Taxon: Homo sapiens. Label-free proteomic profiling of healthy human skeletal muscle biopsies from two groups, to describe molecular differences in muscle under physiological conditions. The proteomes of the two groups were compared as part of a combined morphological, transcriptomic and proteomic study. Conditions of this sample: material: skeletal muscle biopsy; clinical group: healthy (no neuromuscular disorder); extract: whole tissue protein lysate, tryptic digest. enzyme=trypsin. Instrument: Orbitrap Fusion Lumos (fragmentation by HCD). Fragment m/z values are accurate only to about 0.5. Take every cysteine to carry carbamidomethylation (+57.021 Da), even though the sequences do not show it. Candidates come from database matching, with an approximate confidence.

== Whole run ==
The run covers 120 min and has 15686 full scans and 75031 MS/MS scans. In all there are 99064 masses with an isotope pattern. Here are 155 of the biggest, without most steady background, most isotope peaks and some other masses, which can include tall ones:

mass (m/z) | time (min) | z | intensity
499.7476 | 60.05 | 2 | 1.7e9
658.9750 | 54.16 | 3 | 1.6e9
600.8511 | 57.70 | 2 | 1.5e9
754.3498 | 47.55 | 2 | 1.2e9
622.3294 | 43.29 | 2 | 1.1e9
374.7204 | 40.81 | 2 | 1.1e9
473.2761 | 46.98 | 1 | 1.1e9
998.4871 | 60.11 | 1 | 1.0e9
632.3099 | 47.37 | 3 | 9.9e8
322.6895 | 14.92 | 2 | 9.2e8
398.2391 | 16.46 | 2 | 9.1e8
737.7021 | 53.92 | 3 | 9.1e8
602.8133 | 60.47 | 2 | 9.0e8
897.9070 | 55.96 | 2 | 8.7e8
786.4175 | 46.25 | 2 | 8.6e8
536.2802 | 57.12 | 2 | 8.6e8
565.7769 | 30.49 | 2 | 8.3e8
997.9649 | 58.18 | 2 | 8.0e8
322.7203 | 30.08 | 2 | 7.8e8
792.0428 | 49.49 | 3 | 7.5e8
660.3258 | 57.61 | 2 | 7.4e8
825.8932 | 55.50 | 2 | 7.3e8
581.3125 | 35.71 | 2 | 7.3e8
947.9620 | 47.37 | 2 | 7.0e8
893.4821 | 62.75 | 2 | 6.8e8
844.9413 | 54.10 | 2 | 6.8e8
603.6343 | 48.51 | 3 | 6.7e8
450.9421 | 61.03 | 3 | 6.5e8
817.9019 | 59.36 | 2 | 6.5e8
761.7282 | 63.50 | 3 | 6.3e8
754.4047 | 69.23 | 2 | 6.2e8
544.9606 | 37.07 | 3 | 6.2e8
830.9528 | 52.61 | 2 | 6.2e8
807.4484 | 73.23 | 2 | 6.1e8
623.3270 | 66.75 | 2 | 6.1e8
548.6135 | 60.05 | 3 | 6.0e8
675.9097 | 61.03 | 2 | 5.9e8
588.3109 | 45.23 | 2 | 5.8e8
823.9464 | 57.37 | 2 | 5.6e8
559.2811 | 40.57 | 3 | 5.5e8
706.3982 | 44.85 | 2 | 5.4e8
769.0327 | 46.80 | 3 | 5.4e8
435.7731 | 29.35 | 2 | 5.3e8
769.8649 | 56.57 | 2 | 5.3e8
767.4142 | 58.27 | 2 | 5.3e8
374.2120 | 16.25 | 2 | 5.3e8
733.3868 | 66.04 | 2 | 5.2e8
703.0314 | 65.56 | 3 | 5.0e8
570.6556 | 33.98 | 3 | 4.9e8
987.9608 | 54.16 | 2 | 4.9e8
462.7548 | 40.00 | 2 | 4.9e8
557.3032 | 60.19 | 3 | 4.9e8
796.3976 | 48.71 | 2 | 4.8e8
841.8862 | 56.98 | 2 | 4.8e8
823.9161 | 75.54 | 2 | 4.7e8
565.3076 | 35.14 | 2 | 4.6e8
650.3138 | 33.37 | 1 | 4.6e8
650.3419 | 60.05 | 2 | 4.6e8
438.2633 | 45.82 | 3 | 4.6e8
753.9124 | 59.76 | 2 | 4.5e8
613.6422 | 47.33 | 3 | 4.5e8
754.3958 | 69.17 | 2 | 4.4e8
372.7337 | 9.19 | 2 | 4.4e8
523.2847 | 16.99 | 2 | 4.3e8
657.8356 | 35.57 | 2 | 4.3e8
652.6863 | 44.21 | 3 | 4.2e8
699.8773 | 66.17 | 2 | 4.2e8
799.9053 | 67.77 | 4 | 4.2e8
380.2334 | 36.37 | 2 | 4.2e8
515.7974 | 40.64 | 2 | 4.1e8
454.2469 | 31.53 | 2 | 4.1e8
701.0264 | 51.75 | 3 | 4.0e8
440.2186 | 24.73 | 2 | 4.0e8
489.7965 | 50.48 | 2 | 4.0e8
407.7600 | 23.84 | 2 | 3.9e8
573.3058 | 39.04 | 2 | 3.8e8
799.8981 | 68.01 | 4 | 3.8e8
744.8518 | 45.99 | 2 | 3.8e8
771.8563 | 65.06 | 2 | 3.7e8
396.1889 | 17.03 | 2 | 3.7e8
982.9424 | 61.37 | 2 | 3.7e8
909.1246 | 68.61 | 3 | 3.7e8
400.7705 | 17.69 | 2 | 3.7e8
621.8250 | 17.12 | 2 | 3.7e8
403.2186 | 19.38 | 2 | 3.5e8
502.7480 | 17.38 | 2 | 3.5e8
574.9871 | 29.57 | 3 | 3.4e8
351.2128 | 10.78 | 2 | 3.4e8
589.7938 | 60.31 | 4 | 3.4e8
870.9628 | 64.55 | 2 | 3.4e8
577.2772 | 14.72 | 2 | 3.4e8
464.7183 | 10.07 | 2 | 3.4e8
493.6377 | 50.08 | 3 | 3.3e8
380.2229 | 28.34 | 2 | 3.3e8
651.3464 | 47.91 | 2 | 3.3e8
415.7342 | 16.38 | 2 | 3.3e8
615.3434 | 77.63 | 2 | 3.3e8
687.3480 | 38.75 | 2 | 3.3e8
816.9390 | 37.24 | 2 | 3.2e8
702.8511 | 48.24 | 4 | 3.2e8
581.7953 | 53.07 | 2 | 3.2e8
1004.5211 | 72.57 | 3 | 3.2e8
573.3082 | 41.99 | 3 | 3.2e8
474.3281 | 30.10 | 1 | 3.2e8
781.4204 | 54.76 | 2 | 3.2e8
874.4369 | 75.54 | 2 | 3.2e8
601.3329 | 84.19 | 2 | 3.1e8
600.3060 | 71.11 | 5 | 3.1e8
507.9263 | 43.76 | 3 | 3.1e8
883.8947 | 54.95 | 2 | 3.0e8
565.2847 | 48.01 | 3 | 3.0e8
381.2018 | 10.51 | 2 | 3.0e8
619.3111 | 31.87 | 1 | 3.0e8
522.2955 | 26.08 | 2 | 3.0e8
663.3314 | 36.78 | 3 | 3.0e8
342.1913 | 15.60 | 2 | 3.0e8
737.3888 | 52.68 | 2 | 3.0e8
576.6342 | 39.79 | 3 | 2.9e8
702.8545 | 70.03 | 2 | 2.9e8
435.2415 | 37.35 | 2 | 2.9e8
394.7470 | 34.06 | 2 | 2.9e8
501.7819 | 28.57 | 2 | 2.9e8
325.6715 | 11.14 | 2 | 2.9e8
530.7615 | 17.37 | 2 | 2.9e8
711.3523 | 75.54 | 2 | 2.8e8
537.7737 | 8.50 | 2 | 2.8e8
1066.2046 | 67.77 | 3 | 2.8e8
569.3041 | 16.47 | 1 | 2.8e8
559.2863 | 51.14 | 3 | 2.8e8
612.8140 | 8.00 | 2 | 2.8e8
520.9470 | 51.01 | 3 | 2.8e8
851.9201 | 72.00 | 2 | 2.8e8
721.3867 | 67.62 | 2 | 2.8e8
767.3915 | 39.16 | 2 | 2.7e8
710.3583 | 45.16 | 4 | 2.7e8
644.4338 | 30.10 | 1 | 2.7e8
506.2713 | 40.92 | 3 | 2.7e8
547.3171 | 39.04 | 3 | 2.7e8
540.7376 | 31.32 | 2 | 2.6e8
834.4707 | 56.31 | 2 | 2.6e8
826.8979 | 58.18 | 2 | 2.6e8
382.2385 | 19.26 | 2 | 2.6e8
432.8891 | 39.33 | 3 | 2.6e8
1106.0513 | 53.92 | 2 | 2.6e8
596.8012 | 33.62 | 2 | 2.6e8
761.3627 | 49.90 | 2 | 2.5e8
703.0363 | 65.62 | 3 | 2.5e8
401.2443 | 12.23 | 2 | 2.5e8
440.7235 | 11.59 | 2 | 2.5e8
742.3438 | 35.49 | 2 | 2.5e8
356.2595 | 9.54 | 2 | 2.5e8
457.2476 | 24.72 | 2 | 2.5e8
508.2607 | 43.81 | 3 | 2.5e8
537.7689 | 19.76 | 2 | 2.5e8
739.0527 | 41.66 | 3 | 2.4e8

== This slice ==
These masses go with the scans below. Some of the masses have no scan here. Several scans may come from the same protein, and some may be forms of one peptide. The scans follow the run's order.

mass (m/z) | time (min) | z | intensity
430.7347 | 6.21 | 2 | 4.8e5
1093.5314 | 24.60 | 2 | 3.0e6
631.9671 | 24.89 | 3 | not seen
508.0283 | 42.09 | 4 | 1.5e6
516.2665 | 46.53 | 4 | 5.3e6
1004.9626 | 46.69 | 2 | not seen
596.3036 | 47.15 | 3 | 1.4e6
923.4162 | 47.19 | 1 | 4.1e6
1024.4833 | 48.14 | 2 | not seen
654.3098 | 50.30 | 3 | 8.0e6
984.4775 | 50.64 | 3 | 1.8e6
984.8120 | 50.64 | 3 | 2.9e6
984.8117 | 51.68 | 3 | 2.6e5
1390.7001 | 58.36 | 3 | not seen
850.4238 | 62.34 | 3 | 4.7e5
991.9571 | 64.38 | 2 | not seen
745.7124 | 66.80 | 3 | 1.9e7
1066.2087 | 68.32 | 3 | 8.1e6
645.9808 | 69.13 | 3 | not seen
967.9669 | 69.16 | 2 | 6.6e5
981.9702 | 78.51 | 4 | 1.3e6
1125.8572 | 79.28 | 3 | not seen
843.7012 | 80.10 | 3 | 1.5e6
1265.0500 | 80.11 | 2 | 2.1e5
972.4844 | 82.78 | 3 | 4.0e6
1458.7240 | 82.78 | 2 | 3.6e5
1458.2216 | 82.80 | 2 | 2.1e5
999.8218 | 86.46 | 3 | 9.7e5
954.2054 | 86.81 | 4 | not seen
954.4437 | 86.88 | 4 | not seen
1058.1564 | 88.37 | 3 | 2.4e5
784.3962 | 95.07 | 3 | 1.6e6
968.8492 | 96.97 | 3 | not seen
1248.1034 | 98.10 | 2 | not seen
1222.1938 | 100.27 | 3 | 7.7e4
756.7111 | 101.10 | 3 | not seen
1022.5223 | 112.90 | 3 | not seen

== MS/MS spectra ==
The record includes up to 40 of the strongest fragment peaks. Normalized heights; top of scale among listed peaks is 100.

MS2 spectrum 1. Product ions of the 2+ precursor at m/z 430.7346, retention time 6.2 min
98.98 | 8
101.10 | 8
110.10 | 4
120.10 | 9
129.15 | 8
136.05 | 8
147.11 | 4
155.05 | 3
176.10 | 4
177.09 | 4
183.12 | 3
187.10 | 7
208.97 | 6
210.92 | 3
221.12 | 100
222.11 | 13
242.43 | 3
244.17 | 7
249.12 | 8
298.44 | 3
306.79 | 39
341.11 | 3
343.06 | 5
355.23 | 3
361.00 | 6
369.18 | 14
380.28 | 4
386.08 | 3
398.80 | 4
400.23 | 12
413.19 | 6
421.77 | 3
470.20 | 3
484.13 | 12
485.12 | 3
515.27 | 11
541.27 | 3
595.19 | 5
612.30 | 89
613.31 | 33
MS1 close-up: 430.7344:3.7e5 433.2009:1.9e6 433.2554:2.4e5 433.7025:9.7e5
Peaks accounted for: 147.11 is y1 +K | 244.17 is y2 +P | 400.23 is y3 +R | 515.27 is y4 +D | 612.30 is y5 +P | 306.79 is y5 2+ | 380.28 is y6 2+ +F | 249.12 is b2 +TF | 129.15 is y1-H2O | 221.12 is a2 | 421.77 is prec-H2O 2+ | 120.10 is imm F | 613.31 is y5 isotope
Best match: TFPDRPK (prob. 99%)
From: Synemin (SYNM, O15061)

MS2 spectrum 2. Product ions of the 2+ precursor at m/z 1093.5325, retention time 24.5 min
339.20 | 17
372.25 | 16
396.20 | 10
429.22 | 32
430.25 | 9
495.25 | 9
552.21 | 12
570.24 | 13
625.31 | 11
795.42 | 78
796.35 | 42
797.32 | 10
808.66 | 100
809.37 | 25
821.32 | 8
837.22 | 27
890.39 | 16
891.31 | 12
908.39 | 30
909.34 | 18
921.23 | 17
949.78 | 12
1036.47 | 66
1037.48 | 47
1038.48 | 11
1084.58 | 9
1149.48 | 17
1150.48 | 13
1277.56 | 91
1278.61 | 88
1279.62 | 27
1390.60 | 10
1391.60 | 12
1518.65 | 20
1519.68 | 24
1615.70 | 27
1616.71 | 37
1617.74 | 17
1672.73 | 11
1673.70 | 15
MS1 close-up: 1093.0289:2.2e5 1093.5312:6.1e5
Peaks accounted for: 809.37 is y6 | 908.39 is y7 +V | 1036.47 is y8 +Q | 1149.48 is y9 +L | 1277.56 is y10 +Q | 1518.65 is y12 +IK | 890.39 is y7-H2O or b14 2+ | 1084.58 is prec-H2O 2+
Best match: EHDER[+0.9840]IKQLQVELCEMK (prob. 65%)
From: Golgin subfamily B member 1 (GOLGB1, Q14789), if the peptide is right

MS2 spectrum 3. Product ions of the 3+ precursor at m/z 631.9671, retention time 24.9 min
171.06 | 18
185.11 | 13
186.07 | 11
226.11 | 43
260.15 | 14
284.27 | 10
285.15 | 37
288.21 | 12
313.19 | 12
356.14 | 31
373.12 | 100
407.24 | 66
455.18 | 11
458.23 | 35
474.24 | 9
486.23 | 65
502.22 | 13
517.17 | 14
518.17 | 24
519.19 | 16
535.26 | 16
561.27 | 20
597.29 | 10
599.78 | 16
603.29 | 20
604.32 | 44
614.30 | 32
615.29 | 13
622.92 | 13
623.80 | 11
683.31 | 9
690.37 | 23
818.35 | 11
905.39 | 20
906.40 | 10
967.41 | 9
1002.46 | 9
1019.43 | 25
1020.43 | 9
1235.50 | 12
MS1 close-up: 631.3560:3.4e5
Peaks accounted for: 260.15 is y2 +IK | 474.24 is y4 +DV | 561.27 is y5 +S | 690.37 is y6 +E | 818.35 is y7 +Q | 905.39 is y8 +S | 1019.43 is y9 +N | 1235.50 is y11 +SE | 171.06 is b2 +AV | 285.15 is b3 +N | 356.14 is b4 +A | 455.18 is b5 +V | 1002.46 is y9-NH3 | 486.23 is b10-H2O 2+ | 906.40 is y8 isotope | 1020.43 is y9 isotope
Best match: AVNAVGM[+15.9949]SENSQESDVIK (prob. 99%)
From: Myomesin-2 (MYOM2, P54296)

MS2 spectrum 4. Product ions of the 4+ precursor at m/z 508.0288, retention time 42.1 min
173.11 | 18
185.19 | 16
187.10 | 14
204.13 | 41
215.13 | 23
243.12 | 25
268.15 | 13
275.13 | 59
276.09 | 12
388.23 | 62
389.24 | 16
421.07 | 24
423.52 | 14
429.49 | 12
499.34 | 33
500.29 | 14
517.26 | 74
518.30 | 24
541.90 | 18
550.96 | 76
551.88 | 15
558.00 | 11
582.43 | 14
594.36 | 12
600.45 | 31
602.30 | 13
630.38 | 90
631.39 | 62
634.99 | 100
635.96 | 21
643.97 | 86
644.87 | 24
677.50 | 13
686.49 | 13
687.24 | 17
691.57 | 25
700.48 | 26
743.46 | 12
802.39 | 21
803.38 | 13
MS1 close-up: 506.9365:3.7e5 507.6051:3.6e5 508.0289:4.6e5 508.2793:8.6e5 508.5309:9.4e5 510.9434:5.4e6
Peaks accounted for: 204.13 is y2 +GK | 275.13 is y3 +A | 388.23 is y4 +I | 517.26 is y5 +E | 630.38 is y6 +L | 743.46 is y7 +I | 173.11 is b2 +AT | 550.96 is b10 2+ | 600.45 is b11 2+ +V | 643.97 is b12 2+ +S | 700.48 is b13 2+ +I | 187.10 is y2-NH3 | 268.15 is b3-H2O | 634.99 is b12-H2O 2+ | 691.57 is b13-H2O 2+ | 429.49 is b8 2+ or b12 3+ | 389.24 is y4 isotope | 518.30 is y5 isotope
Best match: ATLKDDRGQDVSILEIAGK (prob. 99%)
From: Myomesin-2 (MYOM2, P54296)

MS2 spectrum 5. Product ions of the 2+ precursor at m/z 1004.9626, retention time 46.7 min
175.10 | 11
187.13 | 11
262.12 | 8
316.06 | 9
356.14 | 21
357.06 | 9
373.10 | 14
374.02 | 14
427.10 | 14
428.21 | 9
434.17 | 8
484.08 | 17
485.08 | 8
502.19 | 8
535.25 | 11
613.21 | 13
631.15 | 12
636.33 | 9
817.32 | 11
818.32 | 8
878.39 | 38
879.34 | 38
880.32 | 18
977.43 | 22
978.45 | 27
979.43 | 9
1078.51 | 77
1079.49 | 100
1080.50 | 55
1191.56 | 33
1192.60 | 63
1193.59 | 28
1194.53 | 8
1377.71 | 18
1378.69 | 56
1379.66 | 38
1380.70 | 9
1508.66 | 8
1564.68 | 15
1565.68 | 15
Peaks accounted for: 175.10 is y1 +R | 262.12 is y2 +S | 434.17 is y4 +TA | 535.25 is y5 +T | 636.33 is y6 +T | 978.45 is y9 +VN[+0.9840]Q | 1079.49 is y10 +T | 1192.60 is y11 +I | 1378.69 is y12 +W | 1564.68 is y14 +GE | 502.19 is b5 | 631.15 is b6 +E | 817.32 is b7 +W | 316.06 is y3-NH3 | 356.14 is b3-H2O | 427.10 is b4-H2O | 484.08 is b5-H2O | 613.21 is b6-H2O | 979.43 is y9 isotope | 1080.50 is y10 isotope | 1193.59 is y11 isotope | 1379.66 is y12 isotope | 1565.68 is y14 isotope
Best match: EEDAGEWITVN[+0.9840]QTTTASR (prob. 50%) or EEDAGEWITVNQ[+0.9840]TTTASR (prob. 45%)
Same sequence; the site is what is uncertain.
From: Myomesin-2 (MYOM2, P54296)

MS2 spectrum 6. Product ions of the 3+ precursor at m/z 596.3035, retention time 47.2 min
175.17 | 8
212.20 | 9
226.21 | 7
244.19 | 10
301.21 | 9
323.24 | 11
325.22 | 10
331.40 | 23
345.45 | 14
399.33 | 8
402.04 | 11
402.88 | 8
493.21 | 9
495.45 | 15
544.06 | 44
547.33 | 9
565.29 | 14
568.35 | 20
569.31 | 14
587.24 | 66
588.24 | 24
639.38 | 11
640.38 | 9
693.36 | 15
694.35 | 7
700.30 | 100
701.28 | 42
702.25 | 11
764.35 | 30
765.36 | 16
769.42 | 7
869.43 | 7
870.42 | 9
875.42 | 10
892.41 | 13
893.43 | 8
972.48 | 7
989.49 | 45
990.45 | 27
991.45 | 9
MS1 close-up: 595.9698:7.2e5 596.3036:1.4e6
Peaks accounted for: 175.17 is y1 +R | 226.21 is y3 2+ +YI | 565.29 is y4 +N | 693.36 is y5 +Q | 764.35 is y6 +A | 892.41 is y7 +Q | 989.49 is y8 +P | 495.45 is y8 2+ | 544.06 is y9 2+ +P | 587.24 is b4 | 700.30 is b5 +L | 399.33 is b6 2+ +P | 875.42 is y7-NH3 | 972.48 is y8-NH3 | 325.22 is b2-H2O | 769.42 is a6 | 547.33 is b9 2+ or y4-H2O | 588.24 is b4 isotope | 694.35 is y5 isotope | 701.28 is b5 isotope | 765.36 is y6 isotope | 893.43 is y7 isotope | 990.45 is y8 isotope
Best match: RWEDLPPQAQNYIR with an M+1 precursor (prob. 85%)
From: Adenylosuccinate synthetase isozyme 1 (ADSS1, Q8N142)

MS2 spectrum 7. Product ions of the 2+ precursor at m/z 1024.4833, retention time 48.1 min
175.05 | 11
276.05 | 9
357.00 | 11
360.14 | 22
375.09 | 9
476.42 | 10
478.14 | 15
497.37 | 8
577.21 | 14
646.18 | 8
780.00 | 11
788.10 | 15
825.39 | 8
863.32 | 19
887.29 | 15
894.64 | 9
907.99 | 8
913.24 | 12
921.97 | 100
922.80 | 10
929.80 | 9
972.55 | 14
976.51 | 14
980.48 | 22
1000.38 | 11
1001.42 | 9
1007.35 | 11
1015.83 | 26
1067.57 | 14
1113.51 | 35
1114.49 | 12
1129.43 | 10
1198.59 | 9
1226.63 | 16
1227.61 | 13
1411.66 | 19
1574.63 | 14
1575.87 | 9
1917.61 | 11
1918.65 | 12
Peaks accounted for: 175.05 is y1 +R | 476.42 is y4 +STI | 863.32 is y7 +EEE | 976.51 is y8 +I | 1113.51 is y9 +H | 1226.63 is y10 +I | 1411.66 is y12 +GQ | 1574.63 is y13 +Y | 788.10 is y13 2+ | 375.09 is b4 | 357.00 is b4-H2O | 1114.49 is y9 isotope | 1227.61 is y10 isotope
Best match: DDGSVYGQIHIEEESTIR (prob. 99%)
From: Synemin (SYNM, O15061)

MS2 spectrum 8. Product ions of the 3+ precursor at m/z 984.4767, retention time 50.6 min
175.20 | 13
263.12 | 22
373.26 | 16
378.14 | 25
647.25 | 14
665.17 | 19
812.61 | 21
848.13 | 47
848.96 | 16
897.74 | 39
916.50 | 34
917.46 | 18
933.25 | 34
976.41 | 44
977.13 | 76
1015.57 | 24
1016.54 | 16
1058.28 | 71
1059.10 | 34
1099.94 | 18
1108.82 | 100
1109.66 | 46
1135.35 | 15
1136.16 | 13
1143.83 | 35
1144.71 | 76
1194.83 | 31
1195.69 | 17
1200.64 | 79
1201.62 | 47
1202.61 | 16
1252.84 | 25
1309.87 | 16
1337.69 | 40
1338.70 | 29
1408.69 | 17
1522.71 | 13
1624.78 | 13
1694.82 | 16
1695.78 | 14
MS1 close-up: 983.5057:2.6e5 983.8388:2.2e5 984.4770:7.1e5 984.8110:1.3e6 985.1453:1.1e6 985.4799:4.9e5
Peaks accounted for: 175.20 is y1 +R | 373.26 is y3 +VV | 916.50 is y9 | 1015.57 is y10 +V | 1200.64 is y12 +GQ | 1337.69 is y13 +H | 1408.69 is y14 +A | 1522.71 is y15 +N | 812.61 is y16 2+ +T | 1694.82 is y17 +A | 848.13 is y17 2+ | 897.74 is y18 2+ +V | 933.25 is y19 2+ +A | 976.41 is y20 2+ +S | 1058.28 is y21 2+ +Y | 1108.82 is y22 2+ +T | 1194.83 is y24 2+ +TA | 1309.87 is y26 2+ +DD | 665.17 is b6 | 1135.35 is y23-H2O 2+ | 647.25 is b6-H2O | 1099.94 is y22-NH3 2+ or y22-H2O 2+ | 1143.83 is y23 2+ or y11 | 917.46 is y9 isotope | 1016.54 is y10 isotope | 1201.62 is y12 isotope | 1338.70 is y13 isotope | 1695.78 is y17 isotope
Best match: ADFDDTATYSAVATNAHGQVSTNAAVVVR (prob. 99%)
From: Myomesin-2 (MYOM2, P54296)

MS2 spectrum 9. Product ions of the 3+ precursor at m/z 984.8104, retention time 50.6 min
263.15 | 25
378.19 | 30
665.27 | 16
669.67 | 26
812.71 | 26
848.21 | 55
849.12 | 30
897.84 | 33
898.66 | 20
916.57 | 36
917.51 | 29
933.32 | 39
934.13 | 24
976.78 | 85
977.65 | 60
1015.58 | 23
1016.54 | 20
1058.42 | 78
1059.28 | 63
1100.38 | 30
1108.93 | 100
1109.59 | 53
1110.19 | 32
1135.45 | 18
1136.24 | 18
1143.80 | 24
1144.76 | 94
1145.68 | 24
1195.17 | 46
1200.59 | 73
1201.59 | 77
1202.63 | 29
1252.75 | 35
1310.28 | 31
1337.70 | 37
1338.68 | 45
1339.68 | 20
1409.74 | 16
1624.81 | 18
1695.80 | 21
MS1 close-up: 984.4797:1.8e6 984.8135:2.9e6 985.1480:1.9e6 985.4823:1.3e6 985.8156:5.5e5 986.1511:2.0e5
Peaks accounted for: 916.57 is y9 | 1015.58 is y10 +V | 1201.59 is y12 +GQ[+0.9840] | 1338.68 is y13 +H | 669.67 is y13 2+ | 1409.74 is y14 +A | 1624.81 is y16 +TN | 1695.80 is y17 +A | 848.21 is y17 2+ | 897.84 is y18 2+ +V | 933.32 is y19 2+ +A | 976.78 is y20 2+ +S | 1058.42 is y21 2+ +Y | 1108.93 is y22 2+ +T | 1195.17 is y24 2+ +TA | 1252.75 is y25 2+ +D | 1310.28 is y26 2+ +D | 665.27 is b6 | 1135.45 is y23-H2O 2+ | 812.71 is y16 2+ or y8-NH3 | 1144.76 is y11 or y23 2+ | 1202.63 is y12 isotope | 1339.68 is y13 isotope
Best match: ADFDDTATYSAVATNAHGQ[+0.9840]VSTNAAVVVR (prob. 35%) or ADFDDTATYSAVATN[+0.9840]AHGQVSTNAAVVVR (prob. 35%)
Same sequence; the site is what is uncertain.
From: Myomesin-2 (MYOM2, P54296), if the peptide is right

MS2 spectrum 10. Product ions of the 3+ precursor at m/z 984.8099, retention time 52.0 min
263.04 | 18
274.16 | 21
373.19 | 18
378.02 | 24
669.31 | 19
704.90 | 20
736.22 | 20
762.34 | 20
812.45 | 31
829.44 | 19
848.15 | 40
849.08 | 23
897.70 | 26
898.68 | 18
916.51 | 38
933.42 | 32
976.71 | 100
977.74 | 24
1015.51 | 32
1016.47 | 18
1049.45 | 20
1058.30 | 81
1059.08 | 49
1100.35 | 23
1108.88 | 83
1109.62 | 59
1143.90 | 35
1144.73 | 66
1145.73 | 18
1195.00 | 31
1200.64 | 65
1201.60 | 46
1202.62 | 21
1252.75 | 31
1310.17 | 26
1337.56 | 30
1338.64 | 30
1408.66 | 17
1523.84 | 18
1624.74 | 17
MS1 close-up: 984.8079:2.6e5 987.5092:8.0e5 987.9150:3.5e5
Compared with scan 8, the neutral mass is about 1.00 Da heavier. Recurring here: that scan's y17 2+, y18 2+, y19 2+, y20 2+, y21 2+, y22 2+, y24 2+ and y26 2+.
Peaks accounted for: 274.16 is y2 +VR | 373.19 is y3 +V | 829.44 is y8 | 916.51 is y9 +S | 1015.51 is y10 +V | 1200.64 is y12 +GQ | 1337.56 is y13 +H | 669.31 is y13 2+ | 1408.66 is y14 +A | 704.90 is y14 2+ | 1523.84 is y15 +N[+0.9840] | 762.34 is y15 2+ | 1624.74 is y16 +T | 848.15 is y17 2+ +A | 897.70 is y18 2+ +V | 933.42 is y19 2+ +A | 976.71 is y20 2+ +S | 1058.30 is y21 2+ +Y | 1108.88 is y22 2+ +T | 1144.73 is y23 2+ +A | 1195.00 is y24 2+ +T | 1252.75 is y25 2+ +D | 1310.17 is y26 2+ +D | 736.22 is b7 | 1049.45 is y21-H2O 2+ | 812.45 is y8-NH3 or y16 2+ | 1100.35 is y22-H2O 2+ or y22-NH3 2+ | 1016.47 is y10 isotope | 1201.60 is y12 isotope | 1338.64 is y13 isotope
Best match: ADFDDTATYSAVATN[+0.9840]AHGQVSTNAAVVVR (prob. 90%) or ADFDDTATYSAVATNAHGQVSTNAAVVVR with an M+1 precursor (prob. 5%)
The extra dalton could be deamidation or an isotope peak.
From: Myomesin-2 (MYOM2, P54296)

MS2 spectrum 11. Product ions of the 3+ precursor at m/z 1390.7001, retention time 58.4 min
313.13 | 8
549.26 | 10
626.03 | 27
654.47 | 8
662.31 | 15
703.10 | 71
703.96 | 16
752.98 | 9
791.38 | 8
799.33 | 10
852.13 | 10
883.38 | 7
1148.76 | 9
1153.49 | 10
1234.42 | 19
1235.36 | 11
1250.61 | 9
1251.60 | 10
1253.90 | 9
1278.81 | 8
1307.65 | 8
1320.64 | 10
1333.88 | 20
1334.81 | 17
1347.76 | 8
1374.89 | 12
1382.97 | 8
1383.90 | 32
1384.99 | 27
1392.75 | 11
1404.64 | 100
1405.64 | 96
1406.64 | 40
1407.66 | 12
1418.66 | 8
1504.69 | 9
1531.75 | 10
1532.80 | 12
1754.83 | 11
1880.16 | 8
Peaks accounted for: 799.33 is y7 | 1153.49 is y11 | 1250.61 is y12 +P | 1307.65 is y13 +G | 654.47 is y13 2+ | 1404.64 is y14 +P | 703.10 is y14 2+ | 852.13 is y17 2+ +AQV | 1532.80 is y29 2+ | 313.13 is b3 +LQA | 549.26 is b5 +VH | 791.38 is b7 +LE | 1347.76 is b12 | 1418.66 is b13 +A | 1531.75 is b14 +I | 1333.88 is b24 2+ | 1382.97 is b25 2+ +V | 626.03 is y12 2+ or y19 3+ | 662.31 is y6 or b6 | 1234.42 is b11 or b22 2+ | 1754.83 is b33 2+ or y33 2+ | 1405.64 is y14 isotope
Best match: LQAVHLEGEKEIAIYQDDLEGDAQVPGPPTGVHASEISR with an M+1 precursor (prob. 85%)
From: Myomesin-2 (MYOM2, P54296)

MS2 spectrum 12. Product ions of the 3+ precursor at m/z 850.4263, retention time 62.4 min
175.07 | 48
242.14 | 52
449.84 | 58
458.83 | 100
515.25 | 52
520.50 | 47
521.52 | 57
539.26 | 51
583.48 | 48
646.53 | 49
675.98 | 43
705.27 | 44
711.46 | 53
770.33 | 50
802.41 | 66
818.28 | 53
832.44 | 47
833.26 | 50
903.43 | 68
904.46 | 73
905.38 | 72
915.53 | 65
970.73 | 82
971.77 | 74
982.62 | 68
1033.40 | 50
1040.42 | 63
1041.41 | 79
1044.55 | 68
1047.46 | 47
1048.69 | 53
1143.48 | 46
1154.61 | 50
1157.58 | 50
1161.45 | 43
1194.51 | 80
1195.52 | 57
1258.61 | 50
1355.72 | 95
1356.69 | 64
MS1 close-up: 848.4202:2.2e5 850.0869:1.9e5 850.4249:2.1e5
Peaks accounted for: 802.41 is y7 | 915.53 is y8 +I | 1044.55 is y9 +E | 1157.58 is y10 +L | 1258.61 is y11 +T | 1355.72 is y12 +P | 1161.45 is y20 2+ | 1047.46 is b9 | 1194.51 is b10 +F | 646.53 is b11 2+ +P | 818.28 is b14 2+ +TLE | 583.48 is b15 3+ +I | 242.14 is y2-H2O | 1195.52 is b10 isotope | 1356.69 is y12 isotope
Best match: NLAHQHQSMFPTLEIDIEGQLK (prob. 90%)
From: Adenylosuccinate synthetase isozyme 1 (ADSS1, Q8N142)

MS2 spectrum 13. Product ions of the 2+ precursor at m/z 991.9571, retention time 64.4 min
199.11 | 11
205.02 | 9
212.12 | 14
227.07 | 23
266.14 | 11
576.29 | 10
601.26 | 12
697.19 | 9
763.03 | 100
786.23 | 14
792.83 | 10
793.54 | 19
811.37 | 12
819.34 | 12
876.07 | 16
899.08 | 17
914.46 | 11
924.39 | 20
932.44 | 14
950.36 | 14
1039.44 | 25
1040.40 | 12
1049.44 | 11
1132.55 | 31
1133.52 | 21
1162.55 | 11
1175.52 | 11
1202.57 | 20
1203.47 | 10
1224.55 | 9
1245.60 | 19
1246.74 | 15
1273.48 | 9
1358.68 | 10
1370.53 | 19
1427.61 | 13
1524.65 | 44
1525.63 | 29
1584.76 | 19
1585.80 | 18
Peaks accounted for: 811.37 is y6 | 924.39 is y7 +L | 1039.44 is y8 +D | 1202.57 is y9 +Y | 1370.53 is y11 +PA | 1427.61 is y12 +G | 1524.65 is y13 +P | 763.03 is y13 2+ | 876.07 is y15 2+ +PE | 932.44 is y16-H2O 2+ | 205.02 is a2 | 1273.48 is b12 or y10 | 1040.40 is y8 isotope | 1203.47 is y9 isotope | 1525.63 is y13 isotope
Best match: TMPEPGPAYDLTFCEVR (prob. 99%)
From: Myomesin-2 (MYOM2, P54296)

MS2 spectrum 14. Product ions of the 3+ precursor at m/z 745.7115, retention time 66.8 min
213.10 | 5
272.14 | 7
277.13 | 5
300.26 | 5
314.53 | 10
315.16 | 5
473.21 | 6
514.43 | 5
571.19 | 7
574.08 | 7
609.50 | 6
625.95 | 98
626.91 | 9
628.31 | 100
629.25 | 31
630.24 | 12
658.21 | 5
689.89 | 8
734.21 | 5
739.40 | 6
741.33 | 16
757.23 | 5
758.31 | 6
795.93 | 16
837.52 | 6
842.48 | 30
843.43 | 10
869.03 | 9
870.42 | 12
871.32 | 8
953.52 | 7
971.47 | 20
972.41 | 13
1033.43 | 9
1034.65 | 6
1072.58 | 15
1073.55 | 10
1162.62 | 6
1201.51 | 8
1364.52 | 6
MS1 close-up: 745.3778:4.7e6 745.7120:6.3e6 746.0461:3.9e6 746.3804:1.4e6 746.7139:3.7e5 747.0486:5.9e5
Peaks accounted for: 628.31 is y5 | 314.53 is y5 2+ | 741.33 is y6 +L | 842.48 is y7 +T | 971.47 is y8 +E | 1072.58 is y9 +T | 1201.51 is y10 +E | 1364.52 is y11 +Y | 300.26 is b2 +WL | 658.21 is b5 +KDD | 757.23 is b6 +V | 870.42 is b7 +L | 1033.43 is b8 +Y | 1162.62 is b9 +E | 953.52 is y8-H2O | 837.52 is y14-H2O 2+ | 629.25 is y5 isotope | 843.43 is y7 isotope | 871.32 is b7 isotope | 972.41 is y8 isotope | 1073.55 is y9 isotope
Best match: WLKDDVLYETETLPNLER with an M+1 precursor (prob. 75%)
From: Myomesin-2 (MYOM2, P54296), if the peptide is right

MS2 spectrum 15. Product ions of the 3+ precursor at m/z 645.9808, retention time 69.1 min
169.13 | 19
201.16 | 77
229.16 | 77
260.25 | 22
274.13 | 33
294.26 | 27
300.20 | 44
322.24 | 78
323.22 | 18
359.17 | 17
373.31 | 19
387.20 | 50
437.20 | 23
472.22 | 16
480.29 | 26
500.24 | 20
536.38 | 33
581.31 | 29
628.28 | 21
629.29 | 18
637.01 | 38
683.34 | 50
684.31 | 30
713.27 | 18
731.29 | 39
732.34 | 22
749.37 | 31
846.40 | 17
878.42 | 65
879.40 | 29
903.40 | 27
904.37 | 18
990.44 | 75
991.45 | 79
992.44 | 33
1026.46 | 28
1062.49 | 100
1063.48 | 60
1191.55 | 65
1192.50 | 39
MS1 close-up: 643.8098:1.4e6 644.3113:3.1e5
Peaks accounted for: 322.24 is y2 +FR | 437.20 is y3 +D | 536.38 is y4 +V | 683.34 is y5 +F | 903.40 is y7 +GY | 990.44 is y8 +S | 169.13 is b2 +AP | 749.37 is b8 | 628.28 is y11-H2O 2+ | 500.24 is b5-H2O | 731.29 is b8-H2O | 846.40 is y6 or b9 | 732.34 is b8-H2O isotope | 904.37 is y7 isotope
Best match: APVYSGSSPVSGYFVDFR with an M+1 precursor (prob. 99%)
From: Myomesin-2 (MYOM2, P54296)

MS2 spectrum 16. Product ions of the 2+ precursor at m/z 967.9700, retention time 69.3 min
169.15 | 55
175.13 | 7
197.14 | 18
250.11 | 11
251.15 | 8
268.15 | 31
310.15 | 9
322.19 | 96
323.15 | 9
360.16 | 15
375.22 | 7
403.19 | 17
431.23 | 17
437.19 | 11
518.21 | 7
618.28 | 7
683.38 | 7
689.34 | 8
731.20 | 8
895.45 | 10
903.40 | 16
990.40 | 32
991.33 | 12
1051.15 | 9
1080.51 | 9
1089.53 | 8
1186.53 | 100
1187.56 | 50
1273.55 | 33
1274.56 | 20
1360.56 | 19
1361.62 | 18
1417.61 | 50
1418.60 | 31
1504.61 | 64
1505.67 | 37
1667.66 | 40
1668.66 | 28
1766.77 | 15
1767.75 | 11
Peaks accounted for: 175.13 is y1 +R | 322.19 is y2 +F | 437.19 is y3 +D | 683.38 is y5 +FV | 903.40 is y7 +GY | 990.40 is y8 +S | 1186.53 is y10 +PV | 1273.55 is y11 +S | 1360.56 is y12 +S | 1417.61 is y13 +G | 1504.61 is y14 +S | 1667.66 is y15 +Y | 1766.77 is y16 +V | 169.15 is b2 +AP | 268.15 is b3 +V | 431.23 is b4 +Y | 250.11 is b3-H2O | 731.20 is b8-H2O | 403.19 is a4 | 991.33 is y8 isotope | 1187.56 is y10 isotope | 1274.56 is y11 isotope | 1361.62 is y12 isotope | 1418.60 is y13 isotope | 1505.67 is y14 isotope | 1668.66 is y15 isotope | 1767.75 is y16 isotope
Best match: APVYSGSSPVSGYFVDFR (prob. 99%)
From: Myomesin-2 (MYOM2, P54296)

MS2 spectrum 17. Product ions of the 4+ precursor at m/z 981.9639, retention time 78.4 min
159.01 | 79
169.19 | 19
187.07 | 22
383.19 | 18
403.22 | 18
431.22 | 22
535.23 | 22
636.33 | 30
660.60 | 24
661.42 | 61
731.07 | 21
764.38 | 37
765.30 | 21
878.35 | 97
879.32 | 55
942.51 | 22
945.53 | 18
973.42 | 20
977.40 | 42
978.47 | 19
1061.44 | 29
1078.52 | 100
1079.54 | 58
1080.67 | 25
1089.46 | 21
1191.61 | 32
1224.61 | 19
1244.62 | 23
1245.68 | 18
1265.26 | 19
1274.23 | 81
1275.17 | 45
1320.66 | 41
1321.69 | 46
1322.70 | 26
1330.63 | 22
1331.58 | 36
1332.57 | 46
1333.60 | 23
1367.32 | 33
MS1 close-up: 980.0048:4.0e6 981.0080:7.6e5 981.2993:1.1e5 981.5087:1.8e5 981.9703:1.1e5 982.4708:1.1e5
Peaks accounted for: 535.23 is y5 | 636.33 is y6 +T | 764.38 is y7 +Q | 383.19 is y7 2+ | 878.35 is y8 +N | 1078.52 is y10 +TV | 1191.61 is y11 +I | 169.19 is b2 +AP | 431.22 is b4 +VY | 945.53 is b10 | 1089.46 is b12 +SG | 1274.23 is b24 2+ | 1367.32 is b25 2+ +W | 1265.26 is b24-H2O 2+ | 403.22 is a4 | 1224.61 is a13 | 1061.44 is y10-NH3 or a12 | 159.01 is imm W | 765.30 is y7 isotope | 879.32 is y8 isotope | 1079.54 is y10 isotope
Best match: APVYSGSSPVSGYFVDFREEDAGEWITVNQTTTASR with an M+1 precursor (prob. 30%) or APVYSGSSPVSGYFVDFR[+0.9840]EEDAGEWITVNQTTTASR (prob. 10%)
The extra dalton could be deamidation or an isotope peak.
From: Myomesin-2 (MYOM2, P54296), if the peptide is right

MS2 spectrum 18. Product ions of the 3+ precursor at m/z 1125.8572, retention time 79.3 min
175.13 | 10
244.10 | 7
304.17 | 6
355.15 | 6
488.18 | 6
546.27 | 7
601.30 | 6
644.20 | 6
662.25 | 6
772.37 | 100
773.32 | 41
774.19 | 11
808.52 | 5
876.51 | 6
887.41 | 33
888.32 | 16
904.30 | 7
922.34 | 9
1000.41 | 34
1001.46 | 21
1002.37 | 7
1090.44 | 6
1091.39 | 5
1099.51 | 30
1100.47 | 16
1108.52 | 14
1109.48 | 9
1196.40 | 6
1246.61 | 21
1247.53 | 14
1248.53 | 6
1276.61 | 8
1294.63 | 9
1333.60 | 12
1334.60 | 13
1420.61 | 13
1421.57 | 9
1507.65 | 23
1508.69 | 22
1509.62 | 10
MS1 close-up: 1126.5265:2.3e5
Peaks accounted for: 175.13 is y1 +R | 304.17 is y2 +E | 546.27 is y4 +EL | 772.37 is y6 +PE | 887.41 is y7 +D | 1000.41 is y8 +L | 1099.51 is y9 +V | 1246.61 is y10 +F | 1333.60 is y11 +S | 1420.61 is y12 +S | 1507.65 is y13 +S | 244.10 is b2 +DK | 488.18 is b4 +ED | 601.30 is b5 +L | 922.34 is b8 +GTY | 1108.52 is b10 +SV | 1294.63 is b12 +SV | 355.15 is b3-H2O | 904.30 is b8-H2O | 1090.44 is b10-H2O | 1276.61 is b12-H2O | 876.51 is b17-H2O 2+ | 773.32 is y6 isotope | 888.32 is y7 isotope | 1001.46 is y8 isotope | 1100.47 is y9 isotope | 1109.48 is b10 isotope | 1247.53 is y10 isotope | 1421.57 is y12 isotope | 1508.69 is y13 isotope
Best match: DKEDLGTYSVSVSDTDGVSSSFVLDPEELER (prob. 99%)
From: Myomesin-2 (MYOM2, P54296)

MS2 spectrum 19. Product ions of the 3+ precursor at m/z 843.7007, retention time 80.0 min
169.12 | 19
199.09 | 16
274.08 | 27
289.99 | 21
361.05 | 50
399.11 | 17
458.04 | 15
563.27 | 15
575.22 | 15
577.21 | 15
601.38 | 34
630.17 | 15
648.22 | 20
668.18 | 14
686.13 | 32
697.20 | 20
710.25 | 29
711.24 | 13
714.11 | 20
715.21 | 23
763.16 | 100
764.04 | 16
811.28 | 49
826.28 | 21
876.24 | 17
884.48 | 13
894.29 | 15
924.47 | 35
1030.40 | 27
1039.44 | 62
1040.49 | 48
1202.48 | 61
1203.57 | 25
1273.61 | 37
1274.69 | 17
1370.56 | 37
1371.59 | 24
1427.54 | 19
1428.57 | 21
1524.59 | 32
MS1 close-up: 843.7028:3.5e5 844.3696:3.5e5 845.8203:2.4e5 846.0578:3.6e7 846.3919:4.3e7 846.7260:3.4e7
Relative to scan 13, this peptide measures about 546.18 Da heavier. Recurring here: that scan's y6, y7, y8, y9, y11, y12, y13 and y13 2+.
Peaks accounted for: 274.08 is y2 +VR | 563.27 is y4 +CE | 710.25 is y5 +F | 811.28 is y6 +T | 924.47 is y7 +L | 1039.44 is y8 +D | 1202.48 is y9 +Y | 1273.61 is y10 +A | 1370.56 is y11 +P | 686.13 is y11 2+ | 1427.54 is y12 +G | 714.11 is y12 2+ | 1524.59 is y13 +P | 763.16 is y13 2+ | 289.99 is b2 +CE | 361.05 is b3 +A | 648.22 is b5 +WT | 876.24 is b7 +MP | 630.17 is b5-H2O | 711.24 is y5 isotope | 1040.49 is y8 isotope | 1203.57 is y9 isotope | 1274.69 is y10 isotope | 1371.59 is y11 isotope | 1428.57 is y12 isotope
Best match: CEAWTMPEPGPAYDLTFCEVR (prob. 99%)
From: Myomesin-2 (MYOM2, P54296)

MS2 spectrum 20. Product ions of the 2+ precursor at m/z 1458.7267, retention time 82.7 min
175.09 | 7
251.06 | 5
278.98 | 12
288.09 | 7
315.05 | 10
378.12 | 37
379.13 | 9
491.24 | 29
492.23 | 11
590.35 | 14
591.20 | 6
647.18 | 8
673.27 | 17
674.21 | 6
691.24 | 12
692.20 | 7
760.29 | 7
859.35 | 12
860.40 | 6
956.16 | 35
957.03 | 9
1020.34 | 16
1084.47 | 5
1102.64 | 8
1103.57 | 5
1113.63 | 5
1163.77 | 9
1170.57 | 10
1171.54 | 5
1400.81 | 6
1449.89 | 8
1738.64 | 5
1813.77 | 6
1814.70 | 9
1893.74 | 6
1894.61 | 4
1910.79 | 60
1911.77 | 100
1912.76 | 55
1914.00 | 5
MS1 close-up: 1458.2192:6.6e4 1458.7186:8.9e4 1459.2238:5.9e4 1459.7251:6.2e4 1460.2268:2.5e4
Peaks accounted for: 175.09 is y1 +R | 1170.57 is y10 | 1813.77 is y16 | 1910.79 is y17 +P | 956.16 is y17 2+ | 1020.34 is y18 2+ +K | 1163.77 is y20 2+ +TW | 278.98 is b2 +DY | 378.12 is b3 +V | 491.24 is b4 +I | 590.35 is b5 +V | 691.24 is b6 +T | 1102.64 is b9 +WKP | 1893.74 is y17-NH3 | 673.27 is b6-H2O | 859.35 is b7-H2O | 1084.47 is b9-H2O | 1814.70 is b16-H2O | 1911.77 is b17-H2O | 251.06 is a2 | 379.13 is b3 isotope | 492.23 is b4 isotope | 591.20 is b5 isotope | 674.21 is b6-H2O isotope | 860.40 is b7-H2O isotope | 1103.57 is b9 isotope | 1894.61 is y17-NH3 isotope | 1912.76 is b17-H2O isotope
Best match: DYVIVTWKPPNTTTESPVMGYFVDR with an M+1 precursor (prob. 95%)
From: Myomesin-2 (MYOM2, P54296)

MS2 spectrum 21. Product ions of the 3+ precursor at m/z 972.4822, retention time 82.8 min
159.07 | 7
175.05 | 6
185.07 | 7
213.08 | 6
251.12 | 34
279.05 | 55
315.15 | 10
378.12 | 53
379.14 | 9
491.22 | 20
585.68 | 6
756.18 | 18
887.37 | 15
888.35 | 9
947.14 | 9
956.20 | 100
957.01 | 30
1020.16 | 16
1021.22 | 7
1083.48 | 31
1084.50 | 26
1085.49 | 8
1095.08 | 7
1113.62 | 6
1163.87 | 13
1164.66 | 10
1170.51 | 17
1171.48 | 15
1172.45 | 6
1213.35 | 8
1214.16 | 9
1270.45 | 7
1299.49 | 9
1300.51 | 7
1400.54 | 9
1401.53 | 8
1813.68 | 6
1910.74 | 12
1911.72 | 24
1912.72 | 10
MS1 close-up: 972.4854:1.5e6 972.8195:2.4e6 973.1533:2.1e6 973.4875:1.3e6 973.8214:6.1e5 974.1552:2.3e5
Peaks accounted for: 175.05 is y1 +R | 756.18 is y6 | 887.37 is y7 +M | 1083.48 is y9 +PV | 1170.51 is y10 +S | 585.68 is y10 2+ | 1299.49 is y11 +E | 1813.68 is y16 | 1910.74 is y17 +P | 956.20 is y17 2+ | 1020.16 is y18 2+ +K | 1163.87 is y20 2+ +TW | 1213.35 is y21 2+ +V | 279.05 is b2 +DY | 378.12 is b3 +V | 491.22 is b4 +I | 947.14 is y17-H2O 2+ | 251.12 is a2 | 1400.54 is y12 or y24 2+ | 159.07 is imm W | 379.14 is b3 isotope | 888.35 is y7 isotope | 1171.48 is y10 isotope | 1300.51 is y11 isotope
Best match: DYVIVTWKPPNTTTESPVMGYFVDR (prob. 99%)
From: Myomesin-2 (MYOM2, P54296)

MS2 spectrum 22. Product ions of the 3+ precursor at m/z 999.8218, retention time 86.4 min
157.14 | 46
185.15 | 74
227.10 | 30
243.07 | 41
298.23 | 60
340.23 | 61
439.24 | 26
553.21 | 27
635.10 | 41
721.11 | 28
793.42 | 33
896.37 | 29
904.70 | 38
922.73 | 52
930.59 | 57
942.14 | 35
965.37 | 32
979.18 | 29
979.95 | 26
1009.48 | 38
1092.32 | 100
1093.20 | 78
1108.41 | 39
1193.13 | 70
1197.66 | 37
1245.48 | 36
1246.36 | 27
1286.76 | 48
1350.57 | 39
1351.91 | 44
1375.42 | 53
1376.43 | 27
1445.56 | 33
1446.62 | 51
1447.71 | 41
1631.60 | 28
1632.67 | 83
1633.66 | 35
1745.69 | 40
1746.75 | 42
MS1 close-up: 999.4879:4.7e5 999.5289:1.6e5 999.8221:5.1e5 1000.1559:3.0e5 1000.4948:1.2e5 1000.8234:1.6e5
Peaks accounted for: 635.10 is y5 | 1009.48 is y8 +ENM | 1108.41 is y9 +V | 1245.48 is y10 +H | 1445.56 is y12 +AE | 1631.60 is y13 +W | 922.73 is y15 2+ +VI | 979.18 is y16 2+ +I | 1092.32 is y18 2+ +PE | 1193.13 is y20 2+ +SN[+0.9840] | 1350.57 is y23 2+ +EGE | 185.15 is b2 +AL | 298.23 is b3 +L | 157.14 is a2 | 1246.36 is y10 isotope
Best match: ALLEGESN[+0.9840]PEIVIWAEHVENMPSEFR (prob. 20%) or ALLEGESNPEIVIWAEHVENMPSEFR with an M+1 precursor (prob. 15%)
From: Synemin (SYNM, O15061), if the peptide is right

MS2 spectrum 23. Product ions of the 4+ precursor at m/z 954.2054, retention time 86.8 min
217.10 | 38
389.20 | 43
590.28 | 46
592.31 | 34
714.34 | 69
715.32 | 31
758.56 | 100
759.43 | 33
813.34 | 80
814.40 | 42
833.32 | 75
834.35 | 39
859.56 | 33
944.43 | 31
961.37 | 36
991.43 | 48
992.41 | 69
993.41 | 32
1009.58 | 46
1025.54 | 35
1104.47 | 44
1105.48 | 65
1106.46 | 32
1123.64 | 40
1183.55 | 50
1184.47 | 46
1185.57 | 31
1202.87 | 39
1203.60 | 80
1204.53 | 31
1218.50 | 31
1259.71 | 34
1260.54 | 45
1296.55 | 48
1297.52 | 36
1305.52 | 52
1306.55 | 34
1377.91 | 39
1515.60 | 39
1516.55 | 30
Peaks accounted for: 590.28 is y5 | 833.32 is y7 +GW | 961.37 is y8 +Q | 1515.60 is y13 | 758.56 is y13 2+ | 859.56 is y15 2+ +SD | 1202.87 is y20 2+ | 1259.71 is y21 2+ +L | 714.34 is b6 | 813.34 is b7 +V | 1025.54 is b9 +PD | 1183.55 is b11 +TG | 592.31 is b11 2+ | 1296.55 is b12 +L | 1377.91 is b24 2+ | 217.10 is a2 | 715.32 is b6 isotope | 814.40 is b7 isotope | 834.35 is y7 isotope | 1184.47 is b11 isotope | 1297.52 is b12 isotope | 1516.55 is y13 isotope
Best match: IMRPTDVPDTGLLCDLLWSDPDKDVQGWGENDR (prob. 90%)
From: Serine/threonine-protein phosphatase PP1-beta catalytic subunit (PPP1CB, P62140)

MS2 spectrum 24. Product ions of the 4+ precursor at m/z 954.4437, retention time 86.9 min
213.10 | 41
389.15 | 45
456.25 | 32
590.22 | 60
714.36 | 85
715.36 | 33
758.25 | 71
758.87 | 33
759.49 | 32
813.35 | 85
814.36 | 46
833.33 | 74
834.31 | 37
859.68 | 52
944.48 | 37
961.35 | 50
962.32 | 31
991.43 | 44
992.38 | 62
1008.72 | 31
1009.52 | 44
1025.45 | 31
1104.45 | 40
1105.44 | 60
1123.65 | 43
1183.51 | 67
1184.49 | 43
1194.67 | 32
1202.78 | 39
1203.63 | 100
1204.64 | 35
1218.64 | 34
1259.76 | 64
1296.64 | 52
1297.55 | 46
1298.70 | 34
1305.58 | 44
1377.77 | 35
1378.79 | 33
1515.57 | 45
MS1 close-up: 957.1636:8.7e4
Peaks accounted for: 590.22 is y5 | 833.33 is y7 +GW | 962.32 is y8 +Q[+0.9840] | 758.87 is y13 2+ | 1009.52 is y17 2+ | 1123.65 is y19 2+ +DL | 1203.63 is y20 2+ +C | 714.36 is b6 | 813.35 is b7 +V | 1025.45 is b9 +PD | 1183.51 is b11 +TG | 1296.64 is b12 +L | 1377.77 is b24 2+ | 715.36 is b6 isotope | 814.36 is b7 isotope | 834.31 is y7 isotope | 1184.49 is b11 isotope | 1297.55 is b12 isotope
Best match: IMRPTDVPDTGLLCDLLWSDPDKDVQ[+0.9840]GWGENDR (prob. 40%) or IMRPTDVPDTGLLCDLLWSDPDKDVQGWGENDR with an M+1 precursor (prob. 30%)
The extra dalton could be deamidation or an isotope peak.
From: Serine/threonine-protein phosphatase PP1-beta catalytic subunit (PPP1CB, P62140), if the peptide is right

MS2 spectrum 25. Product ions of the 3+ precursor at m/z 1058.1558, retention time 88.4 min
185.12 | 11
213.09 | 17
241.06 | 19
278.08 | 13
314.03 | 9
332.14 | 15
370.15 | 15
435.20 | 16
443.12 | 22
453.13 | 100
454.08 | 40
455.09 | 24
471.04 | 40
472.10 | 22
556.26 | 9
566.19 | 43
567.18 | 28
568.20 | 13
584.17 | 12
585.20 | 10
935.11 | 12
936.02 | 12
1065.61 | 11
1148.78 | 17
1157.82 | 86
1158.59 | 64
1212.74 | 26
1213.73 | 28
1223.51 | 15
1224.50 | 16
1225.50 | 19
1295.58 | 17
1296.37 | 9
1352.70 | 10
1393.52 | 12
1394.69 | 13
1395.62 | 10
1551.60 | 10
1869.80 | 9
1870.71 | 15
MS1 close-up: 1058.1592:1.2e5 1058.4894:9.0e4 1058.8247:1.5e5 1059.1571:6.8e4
Peaks accounted for: none
Best match: not identified

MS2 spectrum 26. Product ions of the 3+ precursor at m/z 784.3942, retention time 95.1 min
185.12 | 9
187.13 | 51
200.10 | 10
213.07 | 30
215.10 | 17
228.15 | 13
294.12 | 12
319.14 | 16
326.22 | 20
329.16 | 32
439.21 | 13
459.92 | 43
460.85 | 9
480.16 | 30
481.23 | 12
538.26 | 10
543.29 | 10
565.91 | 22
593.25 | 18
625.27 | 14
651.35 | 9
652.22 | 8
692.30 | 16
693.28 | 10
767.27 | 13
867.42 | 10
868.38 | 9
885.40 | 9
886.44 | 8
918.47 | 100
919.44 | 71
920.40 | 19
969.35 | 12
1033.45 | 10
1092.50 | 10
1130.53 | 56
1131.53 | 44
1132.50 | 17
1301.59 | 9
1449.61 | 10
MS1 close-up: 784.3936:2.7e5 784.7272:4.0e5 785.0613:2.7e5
Peaks accounted for: 294.12 is y2 +FK | 480.16 is y3 +W | 593.25 is y4 +I | 692.30 is y5 +V | 918.47 is y7 +PE | 459.92 is y7 2+ | 1033.45 is y8 +D | 1130.53 is y9 +P | 565.91 is y9 2+ | 1301.59 is y11 +GN | 651.35 is y11 2+ | 215.10 is b2 +TL | 329.16 is b3 +N | 543.29 is b5 +LT | 885.40 is b8-H2O | 187.13 is a2 | 481.23 is y3 isotope | 919.44 is y7 isotope | 1131.53 is y9 isotope
Best match: TLNLTCTVFGNPDPEVIWFK (prob. 99%)
From: Myomesin-2 (MYOM2, P54296)

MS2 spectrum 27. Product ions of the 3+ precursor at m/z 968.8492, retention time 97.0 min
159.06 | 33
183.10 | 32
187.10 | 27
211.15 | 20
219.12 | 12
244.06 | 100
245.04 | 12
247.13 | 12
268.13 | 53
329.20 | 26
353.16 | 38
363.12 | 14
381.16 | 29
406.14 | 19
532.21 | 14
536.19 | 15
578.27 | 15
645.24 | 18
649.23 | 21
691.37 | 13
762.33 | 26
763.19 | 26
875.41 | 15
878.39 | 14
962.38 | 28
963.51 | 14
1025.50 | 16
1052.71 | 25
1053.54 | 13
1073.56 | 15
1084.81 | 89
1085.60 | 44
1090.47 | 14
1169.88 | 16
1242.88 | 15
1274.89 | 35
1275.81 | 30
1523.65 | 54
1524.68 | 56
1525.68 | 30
Peaks accounted for: 536.19 is y4 | 878.39 is y7 +DVQ | 1025.50 is y8 +F | 1523.65 is y12 | 762.33 is y12 2+ | 1084.81 is y18 2+ | 1169.88 is y20 2+ +GL | 1274.89 is y22 2+ +PI | 187.10 is b2 +SV | 244.06 is b3 +G | 691.37 is b14 2+ | 159.06 is a2 | 329.20 is a4 | 1524.68 is y12 isotope
Best match: SVGLPIGLPLSSM[+15.9949]IPYTHFDVQFLEK (prob. 90%)
From: Myomesin-2 (MYOM2, P54296)

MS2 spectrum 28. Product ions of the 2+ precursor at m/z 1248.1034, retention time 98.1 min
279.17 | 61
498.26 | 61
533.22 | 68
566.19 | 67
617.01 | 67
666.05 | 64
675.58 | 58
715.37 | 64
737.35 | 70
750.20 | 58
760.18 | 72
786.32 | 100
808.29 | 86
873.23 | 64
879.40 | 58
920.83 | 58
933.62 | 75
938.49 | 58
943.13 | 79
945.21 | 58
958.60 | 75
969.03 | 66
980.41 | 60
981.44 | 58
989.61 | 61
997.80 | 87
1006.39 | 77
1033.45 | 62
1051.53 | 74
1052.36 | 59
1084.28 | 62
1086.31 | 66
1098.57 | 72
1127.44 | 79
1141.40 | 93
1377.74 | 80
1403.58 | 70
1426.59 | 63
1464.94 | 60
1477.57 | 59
Peaks accounted for: none
Best match: unknown

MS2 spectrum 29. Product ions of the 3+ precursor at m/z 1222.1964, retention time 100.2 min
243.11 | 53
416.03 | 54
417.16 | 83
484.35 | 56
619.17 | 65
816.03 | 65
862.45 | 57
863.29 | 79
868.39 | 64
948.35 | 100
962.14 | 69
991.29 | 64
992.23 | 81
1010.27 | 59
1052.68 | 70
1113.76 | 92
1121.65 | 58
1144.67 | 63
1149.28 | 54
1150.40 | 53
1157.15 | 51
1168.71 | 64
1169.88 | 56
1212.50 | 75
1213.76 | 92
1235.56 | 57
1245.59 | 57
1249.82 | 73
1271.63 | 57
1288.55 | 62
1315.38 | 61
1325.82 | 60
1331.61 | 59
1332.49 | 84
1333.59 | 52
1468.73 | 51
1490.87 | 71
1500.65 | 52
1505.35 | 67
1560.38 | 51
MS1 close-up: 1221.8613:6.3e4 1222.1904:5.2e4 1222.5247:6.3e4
Peaks accounted for: none
Best match: unknown

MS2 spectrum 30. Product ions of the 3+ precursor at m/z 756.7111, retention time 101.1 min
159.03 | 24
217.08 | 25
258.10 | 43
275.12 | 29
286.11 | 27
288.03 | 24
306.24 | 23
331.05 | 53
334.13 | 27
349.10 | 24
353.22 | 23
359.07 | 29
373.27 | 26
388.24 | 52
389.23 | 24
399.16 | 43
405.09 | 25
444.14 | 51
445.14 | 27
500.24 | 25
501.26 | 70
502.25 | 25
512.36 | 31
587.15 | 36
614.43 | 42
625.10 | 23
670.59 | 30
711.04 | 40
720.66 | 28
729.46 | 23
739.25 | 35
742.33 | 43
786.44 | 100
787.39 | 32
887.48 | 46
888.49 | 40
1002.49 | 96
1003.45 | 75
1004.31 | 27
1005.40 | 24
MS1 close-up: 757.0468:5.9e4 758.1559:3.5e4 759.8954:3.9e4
Peaks accounted for: 275.12 is y2 +QK | 388.24 is y3 +L | 501.26 is y4 +L | 614.43 is y5 +L | 729.46 is y6 +D | 786.44 is y7 +G | 887.48 is y8 +T | 1002.49 is y9 +D | 587.15 is y11 2+ +GL | 349.10 is b4 | 742.33 is b14 2+ | 258.10 is y2-NH3 | 444.14 is b5-H2O or y8 2+ | 159.03 is imm W | 502.25 is y4 isotope | 787.39 is y7 isotope | 1003.45 is y9 isotope
Best match: GGFSIFWADDGLDTGDLLLQK (prob. 99%)
From: Cytosolic 10-formyltetrahydrofolate dehydrogenase (ALDH1L1, O75891)

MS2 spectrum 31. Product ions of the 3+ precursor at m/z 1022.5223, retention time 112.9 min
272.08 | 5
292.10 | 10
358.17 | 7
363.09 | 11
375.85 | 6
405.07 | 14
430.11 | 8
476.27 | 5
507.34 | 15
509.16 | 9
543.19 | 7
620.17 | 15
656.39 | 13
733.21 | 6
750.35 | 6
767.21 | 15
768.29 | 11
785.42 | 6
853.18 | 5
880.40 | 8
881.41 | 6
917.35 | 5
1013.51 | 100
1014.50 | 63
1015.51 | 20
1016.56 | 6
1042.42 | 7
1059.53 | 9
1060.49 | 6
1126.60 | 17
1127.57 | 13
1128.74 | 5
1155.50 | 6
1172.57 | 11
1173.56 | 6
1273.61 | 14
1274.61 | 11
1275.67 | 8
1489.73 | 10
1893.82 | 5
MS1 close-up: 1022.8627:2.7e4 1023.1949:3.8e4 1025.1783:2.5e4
Peaks accounted for: 430.11 is y4 | 543.19 is y5 +I | 656.39 is y6 +I | 785.42 is y7 +E | 1013.51 is y9 +PM | 507.34 is y9 2+ | 1126.60 is y10 +I | 1273.61 is y11 +F | 1489.73 is y13 +SQ[+0.9840] | 1893.82 is y16 +PFC | 292.10 is b2 +YQ | 363.09 is b3 +A | 476.27 is b4 +L | 733.21 is b7 +GAE | 1059.53 is b10 +LNV | 1172.57 is b11 +L | 1042.42 is b10-NH3 | 1155.50 is b11-NH3 | 1014.50 is y9 isotope | 1060.49 is b10 isotope | 1127.57 is y10 isotope | 1173.56 is b11 isotope | 1274.61 is y11 isotope
Best match: YQALGAELNVLPFCSQ[+0.9840]FIPMEIISAPR (prob. 75%) or YQALGAELN[+0.9840]VLPFCSQFIPMEIISAPR (prob. 10%) or YQALGAELNVLPFCSQFIPMEIISAPR with an M+1 precursor (prob. 10%)
From: Cytosolic 10-formyltetrahydrofolate dehydrogenase (ALDH1L1, O75891)

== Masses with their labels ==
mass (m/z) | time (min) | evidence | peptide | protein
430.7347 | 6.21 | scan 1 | TFPDRPK | SYNM
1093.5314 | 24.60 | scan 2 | EHDER[+0.9840]IKQLQVELCEMK (uncertain) | GOLGB1, if the peptide is right
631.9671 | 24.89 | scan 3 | AVNAVGM[+15.9949]SENSQESDVIK | MYOM2
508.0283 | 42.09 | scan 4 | ATLKDDRGQDVSILEIAGK | MYOM2
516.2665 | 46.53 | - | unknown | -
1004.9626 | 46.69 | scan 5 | EEDAGEWITVN[+0.9840]QTTTASR (site uncertain) | MYOM2
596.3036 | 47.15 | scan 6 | RWEDLPPQAQNYIR with an M+1 precursor | ADSS1
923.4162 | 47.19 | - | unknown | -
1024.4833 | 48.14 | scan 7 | DDGSVYGQIHIEEESTIR | SYNM
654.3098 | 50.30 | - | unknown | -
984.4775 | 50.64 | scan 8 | ADFDDTATYSAVATNAHGQVSTNAAVVVR | MYOM2
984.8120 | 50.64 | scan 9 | ADFDDTATYSAVATNAHGQ[+0.9840]VSTNAAVVVR (only a guess) | MYOM2, if the peptide is right
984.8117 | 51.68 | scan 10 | ADFDDTATYSAVATN[+0.9840]AHGQVSTNAAVVVR | MYOM2
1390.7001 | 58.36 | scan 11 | LQAVHLEGEKEIAIYQDDLEGDAQVPGPPTGVHASEISR with an M+1 precursor | MYOM2
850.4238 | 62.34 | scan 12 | NLAHQHQSMFPTLEIDIEGQLK | ADSS1
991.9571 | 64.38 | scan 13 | TMPEPGPAYDLTFCEVR | MYOM2
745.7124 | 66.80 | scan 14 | WLKDDVLYETETLPNLER with an M+1 precursor (uncertain) | MYOM2, if the peptide is right
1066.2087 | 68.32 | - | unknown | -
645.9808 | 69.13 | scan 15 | APVYSGSSPVSGYFVDFR with an M+1 precursor | MYOM2
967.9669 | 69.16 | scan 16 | APVYSGSSPVSGYFVDFR | MYOM2
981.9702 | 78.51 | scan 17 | APVYSGSSPVSGYFVDFREEDAGEWITVNQTTTASR with an M+1 precursor (only a guess) | MYOM2, if the peptide is right
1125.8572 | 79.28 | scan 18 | DKEDLGTYSVSVSDTDGVSSSFVLDPEELER | MYOM2
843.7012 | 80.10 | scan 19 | CEAWTMPEPGPAYDLTFCEVR | MYOM2
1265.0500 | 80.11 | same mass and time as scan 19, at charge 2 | CEAWTMPEPGPAYDLTFCEVR | MYOM2
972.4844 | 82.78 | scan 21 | DYVIVTWKPPNTTTESPVMGYFVDR | MYOM2
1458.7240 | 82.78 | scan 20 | DYVIVTWKPPNTTTESPVMGYFVDR with an M+1 precursor | MYOM2
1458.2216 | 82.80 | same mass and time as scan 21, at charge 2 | DYVIVTWKPPNTTTESPVMGYFVDR | MYOM2
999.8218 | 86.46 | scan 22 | ALLEGESN[+0.9840]PEIVIWAEHVENMPSEFR (only a guess) | SYNM, if the peptide is right
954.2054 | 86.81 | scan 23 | IMRPTDVPDTGLLCDLLWSDPDKDVQGWGENDR | PPP1CB
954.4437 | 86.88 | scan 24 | IMRPTDVPDTGLLCDLLWSDPDKDVQ[+0.9840]GWGENDR (only a guess) | PPP1CB, if the peptide is right
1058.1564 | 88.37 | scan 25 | unknown | -
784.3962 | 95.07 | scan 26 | TLNLTCTVFGNPDPEVIWFK | MYOM2
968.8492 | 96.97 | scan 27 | SVGLPIGLPLSSM[+15.9949]IPYTHFDVQFLEK | MYOM2
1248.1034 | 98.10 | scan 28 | unknown | -
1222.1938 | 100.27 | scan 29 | unknown | -
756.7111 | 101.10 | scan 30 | GGFSIFWADDGLDTGDLLLQK | ALDH1L1
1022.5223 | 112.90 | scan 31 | YQALGAELNVLPFCSQ[+0.9840]FIPMEIISAPR (modification uncertain) | ALDH1L1

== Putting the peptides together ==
- Scans 1 and 7: 2 peptides of Synemin (SYNM, O15061). These scans cover residues 444-450 and 845-862 of its 1565 residues. Scan 22 may belong here too.
- Scans 3, 4, 5, 8, 10, 11, 13, 15, 16, 18, 19, 20, 21, 26 and 27: 12 peptides of Myomesin-2 (MYOM2, P54296). These scans cover residues 219-247, 258-283, 397-421, 486-524, 686-703, 805-825, 835-870, 973-1003, 1200-1218 and 1361-1380 of its 1465 residues. Scans 9, 14 and 17 may belong here too.
- Scans 6 and 12: 2 peptides of Adenylosuccinate synthetase isozyme 1 (ADSS1, Q8N142). These scans cover residues 198-219 and 418-431 of its 457 residues.
- Scans 30 and 31: 2 peptides of Cytosolic 10-formyltetrahydrofolate dehydrogenase (ALDH1L1, O75891). These scans cover residues 73-99 and 130-150 of its 902 residues.